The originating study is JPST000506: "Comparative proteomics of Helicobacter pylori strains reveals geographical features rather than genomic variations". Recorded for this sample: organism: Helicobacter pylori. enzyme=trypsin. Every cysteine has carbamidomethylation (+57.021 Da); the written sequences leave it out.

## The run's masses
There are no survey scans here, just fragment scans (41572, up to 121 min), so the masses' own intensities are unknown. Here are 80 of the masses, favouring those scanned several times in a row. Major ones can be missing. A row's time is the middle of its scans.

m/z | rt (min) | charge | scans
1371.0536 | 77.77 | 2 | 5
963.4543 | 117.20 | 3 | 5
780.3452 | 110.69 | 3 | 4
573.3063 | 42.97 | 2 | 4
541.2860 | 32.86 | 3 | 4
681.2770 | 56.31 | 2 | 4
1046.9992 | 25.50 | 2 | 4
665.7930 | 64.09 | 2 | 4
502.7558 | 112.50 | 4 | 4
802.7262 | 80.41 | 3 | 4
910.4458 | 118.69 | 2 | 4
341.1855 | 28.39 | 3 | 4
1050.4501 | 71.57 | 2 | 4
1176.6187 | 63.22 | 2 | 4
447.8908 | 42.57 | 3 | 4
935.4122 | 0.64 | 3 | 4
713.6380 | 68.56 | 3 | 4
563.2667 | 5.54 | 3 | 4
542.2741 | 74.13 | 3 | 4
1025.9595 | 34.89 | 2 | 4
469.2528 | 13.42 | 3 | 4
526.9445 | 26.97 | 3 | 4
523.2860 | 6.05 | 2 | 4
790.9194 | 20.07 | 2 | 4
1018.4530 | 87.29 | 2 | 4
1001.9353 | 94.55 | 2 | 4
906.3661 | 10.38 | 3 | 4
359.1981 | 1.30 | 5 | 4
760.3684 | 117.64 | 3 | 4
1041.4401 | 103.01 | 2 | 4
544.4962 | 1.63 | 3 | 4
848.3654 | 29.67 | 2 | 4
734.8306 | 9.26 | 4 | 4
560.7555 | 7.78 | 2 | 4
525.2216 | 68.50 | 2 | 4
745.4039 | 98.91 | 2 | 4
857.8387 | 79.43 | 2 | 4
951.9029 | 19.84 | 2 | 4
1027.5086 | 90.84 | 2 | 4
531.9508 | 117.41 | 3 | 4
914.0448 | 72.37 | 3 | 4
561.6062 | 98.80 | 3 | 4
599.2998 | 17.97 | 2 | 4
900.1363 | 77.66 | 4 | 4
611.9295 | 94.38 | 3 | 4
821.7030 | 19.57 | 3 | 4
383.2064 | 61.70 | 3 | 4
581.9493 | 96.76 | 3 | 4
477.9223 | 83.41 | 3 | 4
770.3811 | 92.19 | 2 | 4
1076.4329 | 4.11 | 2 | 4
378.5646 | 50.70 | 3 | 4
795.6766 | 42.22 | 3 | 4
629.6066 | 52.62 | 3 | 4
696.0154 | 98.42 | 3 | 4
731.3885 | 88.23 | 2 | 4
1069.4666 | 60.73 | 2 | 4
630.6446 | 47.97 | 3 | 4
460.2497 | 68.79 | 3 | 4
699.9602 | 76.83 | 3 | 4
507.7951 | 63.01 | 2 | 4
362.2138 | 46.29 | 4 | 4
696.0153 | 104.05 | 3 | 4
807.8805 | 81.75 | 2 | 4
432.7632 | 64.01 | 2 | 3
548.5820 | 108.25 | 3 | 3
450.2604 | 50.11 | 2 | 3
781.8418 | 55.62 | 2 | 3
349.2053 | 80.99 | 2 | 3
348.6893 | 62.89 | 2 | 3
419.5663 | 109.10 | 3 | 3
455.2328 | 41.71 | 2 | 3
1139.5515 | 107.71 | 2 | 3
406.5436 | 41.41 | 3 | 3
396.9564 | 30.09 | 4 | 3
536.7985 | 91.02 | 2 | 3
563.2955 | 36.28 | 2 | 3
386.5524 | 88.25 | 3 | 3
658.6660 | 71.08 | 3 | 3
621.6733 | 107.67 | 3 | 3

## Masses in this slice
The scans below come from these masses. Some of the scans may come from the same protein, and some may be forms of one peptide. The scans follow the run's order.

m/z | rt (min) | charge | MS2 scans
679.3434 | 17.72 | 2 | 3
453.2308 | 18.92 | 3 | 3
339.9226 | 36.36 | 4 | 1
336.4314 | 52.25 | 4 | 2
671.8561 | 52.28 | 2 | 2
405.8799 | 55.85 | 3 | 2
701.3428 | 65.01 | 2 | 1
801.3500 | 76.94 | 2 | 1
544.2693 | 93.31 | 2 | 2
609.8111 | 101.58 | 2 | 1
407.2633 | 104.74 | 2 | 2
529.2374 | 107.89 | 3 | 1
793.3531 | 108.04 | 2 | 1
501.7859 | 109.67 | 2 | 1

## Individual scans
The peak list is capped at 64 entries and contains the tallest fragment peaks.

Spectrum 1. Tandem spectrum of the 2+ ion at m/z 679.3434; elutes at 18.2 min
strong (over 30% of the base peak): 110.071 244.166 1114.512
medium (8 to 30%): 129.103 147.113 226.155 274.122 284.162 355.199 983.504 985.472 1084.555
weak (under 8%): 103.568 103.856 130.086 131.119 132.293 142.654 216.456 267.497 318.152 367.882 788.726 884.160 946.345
Leading candidate: LCTPLREDEPK
How sure: very strong, 99%
From: Glutamyl-tRNA(Gln) amidotransferase subunit C (gatC, O25626)
Ion assignments: 244.166 y_2, 1114.512 b_9, 274.122 b_2, 355.199 y_3-H2O, 983.504 y_8, 985.472 b_8, 129.103 y_1-H2O, 226.155 y_2-H2O, 1084.555 y_9, 147.113 y_1, 130.086 y_1-NH3

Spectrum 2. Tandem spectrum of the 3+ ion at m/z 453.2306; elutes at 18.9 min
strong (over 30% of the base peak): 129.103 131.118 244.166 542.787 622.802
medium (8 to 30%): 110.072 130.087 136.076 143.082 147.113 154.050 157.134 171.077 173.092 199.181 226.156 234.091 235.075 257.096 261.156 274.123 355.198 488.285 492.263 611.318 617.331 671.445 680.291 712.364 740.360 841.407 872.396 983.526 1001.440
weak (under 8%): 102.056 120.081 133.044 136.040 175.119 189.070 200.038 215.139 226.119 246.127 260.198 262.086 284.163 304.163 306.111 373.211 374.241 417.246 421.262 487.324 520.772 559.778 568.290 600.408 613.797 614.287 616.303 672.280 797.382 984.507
Same neutral mass as scan 1, at another charge. The peaks in common include that scan's b_2, y_1, y_2 and y_8.
Leading candidate: LCTPLREDEPK
How sure: very strong, 99%
From: Glutamyl-tRNA(Gln) amidotransferase subunit C (gatC, O25626)
Ion assignments: 244.166 y_2, 622.802 y_10^2, 129.103 y_1-H2O, 542.787 y_9^2, 147.113 y_1, 492.263 y_8^2, 226.156 y_2-H2O, 355.198 y_3-H2O, 740.360 int PLREDE, 274.123 b_2, 130.087 y_1-NH3, 983.526 y_8, 611.318 int PLRED, 246.127 a_2, 613.797 y_10-H2O^2, 373.211 y_3, 102.056 Imm-E, 614.287 y_10-NH3^2, 133.044 Imm-C(cam)

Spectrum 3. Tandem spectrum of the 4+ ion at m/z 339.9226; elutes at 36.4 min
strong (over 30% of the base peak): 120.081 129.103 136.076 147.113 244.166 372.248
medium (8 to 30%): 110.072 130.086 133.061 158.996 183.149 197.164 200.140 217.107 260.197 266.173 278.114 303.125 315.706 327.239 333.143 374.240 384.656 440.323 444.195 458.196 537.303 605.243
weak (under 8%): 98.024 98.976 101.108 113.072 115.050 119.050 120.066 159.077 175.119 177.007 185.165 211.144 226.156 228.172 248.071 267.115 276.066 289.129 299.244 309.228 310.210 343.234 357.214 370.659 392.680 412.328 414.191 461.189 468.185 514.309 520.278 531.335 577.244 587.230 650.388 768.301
Leading candidate: HSQDHYFVVPK
How sure: very strong, 99%
From: Glutamyl-tRNA(Gln) amidotransferase subunit C (gatC, O25626)
Ion assignments: 136.076 Imm-Y, 120.081 Imm-F, 244.166 y_2, 129.103 y_1-H2O, 147.113 y_1, 605.243 b_5, 384.656 b_6^2, 130.086 y_1-NH3, 110.072 Imm-H, 303.125 b_5^2, 458.196 b_7^2, 226.156 y_2-H2O, 101.108 Imm-K, 343.234 y_3, 587.230 b_5-H2O, 768.301 b_6, 468.185 b_4, 577.244 a_5

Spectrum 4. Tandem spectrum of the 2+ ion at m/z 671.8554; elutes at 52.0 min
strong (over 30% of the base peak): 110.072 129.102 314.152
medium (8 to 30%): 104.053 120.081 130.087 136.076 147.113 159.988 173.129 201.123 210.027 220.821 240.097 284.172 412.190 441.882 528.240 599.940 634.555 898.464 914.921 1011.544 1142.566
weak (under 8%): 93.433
Leading candidate: LSMLEIKDEHK
How sure: very strong, 99%
From: Glutamyl-tRNA(Gln) amidotransferase subunit C (gatC, O25626)
Ion assignments: 110.072 Imm-H, 314.152 b_3-H2O, 129.102 y_1-H2O, 104.053 Imm-M, 284.172 y_2, 130.087 y_1-NH3, 147.113 y_1, 201.123 b_2, 898.464 y_7, 173.129 a_2, 1011.544 y_8, 528.240 y_4

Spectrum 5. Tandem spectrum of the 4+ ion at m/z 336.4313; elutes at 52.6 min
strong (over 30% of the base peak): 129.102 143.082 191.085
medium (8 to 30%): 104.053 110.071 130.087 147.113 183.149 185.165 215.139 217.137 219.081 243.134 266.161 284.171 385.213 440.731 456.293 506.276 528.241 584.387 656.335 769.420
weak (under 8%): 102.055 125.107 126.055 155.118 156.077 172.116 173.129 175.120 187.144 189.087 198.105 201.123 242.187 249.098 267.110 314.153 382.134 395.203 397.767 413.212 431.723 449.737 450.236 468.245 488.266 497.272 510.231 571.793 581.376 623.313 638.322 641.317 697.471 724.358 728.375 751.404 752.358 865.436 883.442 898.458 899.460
Same neutral mass as scan 4, at another charge. Shared peaks include scan 4's b_2, y_1, y_2, y_4 and y_7.
Leading candidate: LSMLEIKDEHK
How sure: very strong, 99%
From: Glutamyl-tRNA(Gln) amidotransferase subunit C (gatC, O25626)
Ion assignments: 129.102 y_1-H2O, 147.113 y_1, 656.335 y_5, 528.241 y_4, 506.276 y_8^2, 769.420 y_6, 130.087 y_1-NH3, 284.171 y_2, 110.071 Imm-H, 440.731 y_7-H2O^2, 104.053 Imm-M, 385.213 y_6^2, 266.161 y_2-H2O, 395.203 y_3-H2O, 510.231 y_4-H2O, 173.129 a_2, 413.212 y_3, 382.134 int DEH, 751.404 y_6-H2O, 201.123 b_2, 198.105 y_3-H2O^2, 497.272 y_8-H2O^2, 638.322 y_5-H2O, 571.793 y_9^2, 898.458 y_7, 102.055 Imm-E, 449.737 y_7^2, 314.153 b_3-H2O

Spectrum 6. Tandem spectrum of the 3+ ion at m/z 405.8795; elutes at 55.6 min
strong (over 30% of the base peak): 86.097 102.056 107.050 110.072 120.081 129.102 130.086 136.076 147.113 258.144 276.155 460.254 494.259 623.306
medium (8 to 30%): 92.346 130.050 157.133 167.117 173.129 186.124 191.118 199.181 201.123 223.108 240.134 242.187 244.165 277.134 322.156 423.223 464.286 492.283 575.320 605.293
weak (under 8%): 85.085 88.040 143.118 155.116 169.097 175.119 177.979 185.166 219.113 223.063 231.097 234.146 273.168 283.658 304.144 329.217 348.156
Leading candidate: KISYTEAFEK
How sure: very strong, 99%
From: Flagellar biosynthetic protein FliP (fliP, A0A1V3BJL5)
Ion assignments: 120.081 Imm-F, 129.102 y_1-H2O, 136.076 Imm-Y, 86.097 Imm-L/I, 147.113 y_1, 102.056 Imm-E, 130.086 y_1-NH3, 494.259 y_4, 258.144 y_2-H2O, 623.306 y_5, 276.155 y_2, 191.118 int AF-CO, 423.223 y_3, 605.293 y_5-H2O, 492.283 b_4, 173.129 int IS-CO, 464.286 a_4, 575.320 b_5-H2O, 242.187 b_2, 201.123 int IS, 231.097 int TE, 329.217 b_3, 219.113 int AF, 348.156 int EAF

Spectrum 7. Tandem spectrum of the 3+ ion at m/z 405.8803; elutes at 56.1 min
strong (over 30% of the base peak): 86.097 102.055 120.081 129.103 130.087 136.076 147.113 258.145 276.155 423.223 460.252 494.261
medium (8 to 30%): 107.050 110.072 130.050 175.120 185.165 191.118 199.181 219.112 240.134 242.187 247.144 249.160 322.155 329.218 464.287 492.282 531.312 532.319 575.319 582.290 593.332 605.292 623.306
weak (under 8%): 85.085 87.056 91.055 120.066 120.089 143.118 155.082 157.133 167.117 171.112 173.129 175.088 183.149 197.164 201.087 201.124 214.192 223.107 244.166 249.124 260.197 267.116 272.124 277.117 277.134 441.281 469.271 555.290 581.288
The same precursor as scan 6. Shared peaks include that scan's b_2, b_3, b_4, y_1, y_2, y_3, y_4 and y_5.
Leading candidate: KISYTEAFEK
How sure: very strong, 99%
From: Flagellar biosynthetic protein FliP (fliP, A0A1V3BJL5)
Ion assignments: 136.076 Imm-Y, 120.081 Imm-F, 86.097 Imm-L/I, 129.103 y_1-H2O, 494.261 y_4, 147.113 y_1, 102.055 Imm-E, 130.087 y_1-NH3, 258.145 y_2-H2O, 423.223 y_3, 276.155 y_2, 623.306 y_5, 492.282 b_4, 191.118 int AF-CO, 605.292 y_5-H2O, 575.319 b_5-H2O, 464.287 a_4, 219.112 int AF, 329.218 b_3, 593.332 b_5, 242.187 b_2, 214.192 a_2, 201.124 int IS, 201.087 int EA, 173.129 int IS-CO, 249.124 int FE-CO, 277.117 int FE

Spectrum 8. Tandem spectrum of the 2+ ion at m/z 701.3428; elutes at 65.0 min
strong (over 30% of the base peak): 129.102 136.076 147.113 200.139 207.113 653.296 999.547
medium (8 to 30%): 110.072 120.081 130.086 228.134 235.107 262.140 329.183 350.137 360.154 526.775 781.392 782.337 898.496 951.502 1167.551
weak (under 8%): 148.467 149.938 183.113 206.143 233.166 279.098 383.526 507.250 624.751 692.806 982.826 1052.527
Leading candidate: AYDTGIKPYMDK
How sure: strong, 95%
From: Flagellar biosynthetic protein FliP (fliP, A0A1V3BJL5)
Ion assignments: 207.113 a_2, 136.076 Imm-Y, 129.102 y_1-H2O, 653.296 y_5, 147.113 y_1, 262.140 y_2, 781.392 y_6, 130.086 y_1-NH3, 235.107 b_2, 951.502 y_8, 350.137 b_3, 526.775 y_9^2, 279.098 int YD

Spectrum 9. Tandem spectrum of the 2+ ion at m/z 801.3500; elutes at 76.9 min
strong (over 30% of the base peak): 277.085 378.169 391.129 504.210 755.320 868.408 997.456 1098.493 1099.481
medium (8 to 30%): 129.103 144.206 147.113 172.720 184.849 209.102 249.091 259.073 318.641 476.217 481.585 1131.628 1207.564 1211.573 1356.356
Leading candidate: M[Oxidation]ENITEICYNGNK
How sure: very strong, 99%
From: Cag pathogenicity island protein virB11 (virB11, A0A2Z5W9D4)
Ion assignments: 1098.493 y_9, 277.085 b_2, 755.320 y_6, 868.408 y_7, 391.129 b_3, 997.456 y_8, 504.210 b_4, 1211.573 y_10, 476.217 a_4, 129.103 y_1-H2O, 147.113 y_1, 249.091 a_2, 259.073 b_2-H2O

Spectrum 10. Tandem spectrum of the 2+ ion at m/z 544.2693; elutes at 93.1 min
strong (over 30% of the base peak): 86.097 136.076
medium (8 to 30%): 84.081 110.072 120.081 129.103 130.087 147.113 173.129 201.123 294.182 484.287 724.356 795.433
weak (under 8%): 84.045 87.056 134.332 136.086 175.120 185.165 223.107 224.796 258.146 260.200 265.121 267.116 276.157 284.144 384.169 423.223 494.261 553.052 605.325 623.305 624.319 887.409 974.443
Against scan 6, the neutral mass is about 128.09 Da lighter. Recurring here: scan 6's y_1, y_2, y_3, y_4 and y_5. Moved by the same mass: that scan's b_3 to 201.123 (b_2 here).
Leading candidate: ISYTEAFEK
How sure: very strong, 99%
From: Flagellar biosynthetic protein FliP (fliP, A0A1V3BJL5)
Ion assignments: 86.097 Imm-L/I, 136.076 Imm-Y, 173.129 a_2, 129.103 y_1-H2O, 120.081 Imm-F, 84.081 Imm-K-NH3, 147.113 y_1, 724.356 y_6, 130.087 y_1-NH3, 201.123 b_2, 494.261 y_4, 887.409 y_7, 423.223 y_3, 623.305 y_5, 84.045 Imm-E-H2O, 974.443 y_8, 258.146 y_2-H2O, 276.157 y_2

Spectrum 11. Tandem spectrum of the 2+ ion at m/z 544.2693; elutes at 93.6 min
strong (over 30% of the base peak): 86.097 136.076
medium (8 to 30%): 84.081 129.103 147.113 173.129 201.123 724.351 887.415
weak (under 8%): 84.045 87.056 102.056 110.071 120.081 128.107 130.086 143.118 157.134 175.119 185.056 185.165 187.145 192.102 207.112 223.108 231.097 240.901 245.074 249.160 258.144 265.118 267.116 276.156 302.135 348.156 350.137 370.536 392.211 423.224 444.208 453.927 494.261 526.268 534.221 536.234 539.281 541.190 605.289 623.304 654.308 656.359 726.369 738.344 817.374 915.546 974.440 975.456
The same precursor as scan 10. Shared peaks include scan 10's y_1, y_2, y_3, y_4, y_5, y_6, y_7 and y_8.
Leading candidate: ISYTEAFEK
How sure: very strong, 99%
From: Flagellar biosynthetic protein FliP (fliP, A0A1V3BJL5)
Ion assignments: 86.097 Imm-L/I, 136.076 Imm-Y, 173.129 a_2, 129.103 y_1-H2O, 201.123 b_2, 84.081 Imm-K-NH3, 724.351 y_6, 887.415 y_7, 147.113 y_1, 120.081 Imm-F, 494.261 y_4, 974.440 y_8, 623.304 y_5, 423.224 y_3, 130.086 y_1-NH3, 84.045 Imm-E-H2O, 276.156 y_2, 302.135 int TEA, 444.208 y_7^2, 258.144 y_2-H2O, 265.118 int YT, 102.056 Imm-E, 605.289 y_5-H2O, 231.097 int TE, 348.156 int EAF

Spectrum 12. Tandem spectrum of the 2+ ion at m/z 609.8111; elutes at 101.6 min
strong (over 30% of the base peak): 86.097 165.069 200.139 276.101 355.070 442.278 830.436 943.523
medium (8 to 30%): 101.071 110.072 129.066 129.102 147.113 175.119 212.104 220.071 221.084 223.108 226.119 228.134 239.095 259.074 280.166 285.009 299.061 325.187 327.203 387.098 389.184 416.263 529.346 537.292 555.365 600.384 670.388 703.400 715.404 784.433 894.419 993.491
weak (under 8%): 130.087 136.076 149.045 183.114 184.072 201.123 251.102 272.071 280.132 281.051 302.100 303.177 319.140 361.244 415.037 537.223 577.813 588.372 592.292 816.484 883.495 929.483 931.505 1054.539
Leading candidate: M[Oxidation]QIDDALLQR
How sure: very strong, 99%
From: Glutamyl-tRNA(Gln) amidotransferase subunit C (gatC, O25626)
Ion assignments: 830.436 y_7, 943.523 y_8, 276.101 b_2, 86.097 Imm-L/I, 715.404 y_6, 600.384 y_5, 416.263 y_3, 259.074 b_2-NH3, 175.119 y_1, 529.346 y_4, 389.184 b_3, 101.071 Imm-Q, 325.187 b_3-CH4SO, 212.104 b_2-CH4SO, 303.177 y_2, 577.813 p-CH4SO^2, 1054.539 y_9-NH3, 302.100 int DDA
Probably co-isolated: ECDLDLNTIK [z=2] - 147.113 y_1, 361.244 y_3, 588.372 y_5, 703.400 y_6, 816.484 y_7, 931.505 y_8

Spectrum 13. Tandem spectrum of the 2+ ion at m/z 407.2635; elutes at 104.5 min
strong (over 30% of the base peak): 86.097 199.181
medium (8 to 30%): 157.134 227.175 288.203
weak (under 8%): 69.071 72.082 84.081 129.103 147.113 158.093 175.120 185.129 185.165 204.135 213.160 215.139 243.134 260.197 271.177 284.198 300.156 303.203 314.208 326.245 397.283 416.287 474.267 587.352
Leading candidate: IILGELR
How sure: weak, 60%
Alternative assignments: LLIGEIR, very weak, 15%
These differ only by I and L, which have the same mass.
From: Cag pathogenicity island protein virB11 (virB11, A0A2Z5W9D4), if the peptide is right
Ion assignments (top candidate): 86.097 Imm-L/I, 199.181 a_2, 227.175 b_2, 288.203 y_2, 474.267 y_4, 215.139 int EL-CO, 587.352 y_5, 175.120 y_1, 243.134 int EL, 284.198 int ILG, 300.156 int LGE, 397.283 b_4, 158.093 y_1-NH3, 271.177 y_2-NH3

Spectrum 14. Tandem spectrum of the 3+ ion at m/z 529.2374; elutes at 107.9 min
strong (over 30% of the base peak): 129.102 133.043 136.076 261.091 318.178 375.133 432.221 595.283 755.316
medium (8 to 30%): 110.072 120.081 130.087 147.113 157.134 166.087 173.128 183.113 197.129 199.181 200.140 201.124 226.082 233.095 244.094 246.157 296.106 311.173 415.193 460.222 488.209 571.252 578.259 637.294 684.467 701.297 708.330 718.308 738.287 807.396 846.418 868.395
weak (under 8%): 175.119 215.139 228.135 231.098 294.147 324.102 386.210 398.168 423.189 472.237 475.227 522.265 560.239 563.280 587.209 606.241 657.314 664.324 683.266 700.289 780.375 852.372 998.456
Relative to scan 9, this peptide measures about 16.00 Da lighter. Recurring here: that scan's y_1, y_6 and y_7. Shifted by that mass: that scan's b_2 to 261.091, b_3 to 375.133.
Leading candidate: MENITEICYNGNK
How sure: very strong, 99%
From: Cag pathogenicity island protein virB11 (virB11, A0A2Z5W9D4)
Ion assignments: 755.316 y_6, 595.283 y_5, 375.133 b_3, 129.102 y_1-H2O, 136.076 Imm-Y, 432.221 y_4, 133.043 Imm-C(cam), 261.091 b_2, 318.178 y_3, 718.308 b_6, 868.395 y_7, 147.113 y_1, 200.140 int NI-CO, 415.193 y_4-NH3, 296.106 int CY-CO, 130.087 y_1-NH3, 578.259 y_5-NH3, 571.252 b_5-H2O, 738.287 y_6-NH3, 233.095 a_2, 197.129 int IT-H2O, 226.082 int EN-H2O, 244.094 int EN, 700.289 b_6-H2O, 215.139 int IT, 231.098 int TE, 324.102 int CY, 228.135 int NI

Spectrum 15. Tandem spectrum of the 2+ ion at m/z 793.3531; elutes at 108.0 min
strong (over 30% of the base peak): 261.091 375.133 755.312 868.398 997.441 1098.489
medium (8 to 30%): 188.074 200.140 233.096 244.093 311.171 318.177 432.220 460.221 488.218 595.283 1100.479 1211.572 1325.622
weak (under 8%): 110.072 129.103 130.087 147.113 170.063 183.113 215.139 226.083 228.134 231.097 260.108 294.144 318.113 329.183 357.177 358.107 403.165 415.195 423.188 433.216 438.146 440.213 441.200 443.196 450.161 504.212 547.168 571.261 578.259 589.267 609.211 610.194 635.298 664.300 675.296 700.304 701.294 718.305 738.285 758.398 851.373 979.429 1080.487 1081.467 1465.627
The same neutral mass as scan 14, at another charge and at about the same time. Shared peaks include that scan's b_3, b_6, y_1, y_3, y_4, y_5, y_6 and y_7.
Leading candidate: MENITEICYNGNK
How sure: very strong, 99%
From: Cag pathogenicity island protein virB11 (virB11, A0A2Z5W9D4)
Ion assignments: 1098.489 y_9, 375.133 b_3, 261.091 b_2, 755.312 y_6, 868.398 y_7, 997.441 y_8, 233.096 a_2, 200.140 int NI-CO, 460.221 a_4, 595.283 y_5, 432.220 y_4, 1325.622 y_11, 1211.572 y_10, 244.093 int EN, 488.218 b_4, 318.177 y_3, 311.171 int NIT-H2O, 738.285 y_6-NH3, 1081.467 y_9-NH3, 228.134 int NI, 1080.487 y_9-H2O, 226.083 int EN-H2O, 129.103 y_1-H2O, 415.195 y_4-NH3, 979.429 y_8-H2O, 357.177 int ENI, 329.183 int NIT, 578.259 y_5-NH3, 147.113 y_1, 589.267 b_5, 215.139 int IT, 851.373 y_7-NH3, 504.212 int TEIC, 718.305 b_6, 130.087 y_1-NH3, 358.107 b_3-NH3, 438.146 int CYN, 403.165 int EIC, 231.097 int TE

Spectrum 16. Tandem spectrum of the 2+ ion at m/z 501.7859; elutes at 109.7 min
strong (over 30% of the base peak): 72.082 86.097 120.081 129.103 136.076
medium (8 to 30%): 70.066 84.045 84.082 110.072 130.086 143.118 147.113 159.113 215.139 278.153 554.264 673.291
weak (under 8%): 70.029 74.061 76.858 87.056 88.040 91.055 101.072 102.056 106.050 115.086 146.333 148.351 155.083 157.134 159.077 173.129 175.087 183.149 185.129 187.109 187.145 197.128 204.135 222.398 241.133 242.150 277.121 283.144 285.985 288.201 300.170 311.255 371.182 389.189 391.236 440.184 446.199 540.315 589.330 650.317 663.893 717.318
Leading candidate: unidentified

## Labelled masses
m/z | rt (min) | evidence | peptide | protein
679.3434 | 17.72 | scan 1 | LCTPLREDEPK | gatC
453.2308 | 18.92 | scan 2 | LCTPLREDEPK | gatC
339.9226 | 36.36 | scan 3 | HSQDHYFVVPK | gatC
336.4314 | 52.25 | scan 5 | LSMLEIKDEHK | gatC
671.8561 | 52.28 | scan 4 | LSMLEIKDEHK | gatC
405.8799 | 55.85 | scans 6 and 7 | KISYTEAFEK | fliP
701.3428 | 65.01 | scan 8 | AYDTGIKPYMDK | fliP
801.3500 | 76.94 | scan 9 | M[Oxidation]ENITEICYNGNK | virB11
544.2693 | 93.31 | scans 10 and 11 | ISYTEAFEK | fliP
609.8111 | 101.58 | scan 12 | M[Oxidation]QIDDALLQR | gatC
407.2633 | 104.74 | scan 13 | IILGELR (uncertain) | virB11, if the peptide is right
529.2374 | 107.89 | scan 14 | MENITEICYNGNK | virB11
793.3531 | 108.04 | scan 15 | MENITEICYNGNK | virB11
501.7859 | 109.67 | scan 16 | no label | -

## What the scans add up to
- Scans 1, 2, 3, 4, 5 and 12: 4 peptides of Glutamyl-tRNA(Gln) amidotransferase subunit C (gatC, O25626). These scans cover residues 1-10, 14-24, 55-65 and 80-90 of its 93 residues.
- Scans 6, 7, 8, 10 and 11: 3 peptides of Flagellar biosynthetic protein FliP (fliP, A0A1V3BJL5). These scans cover residues 112-133 of its 250 residues.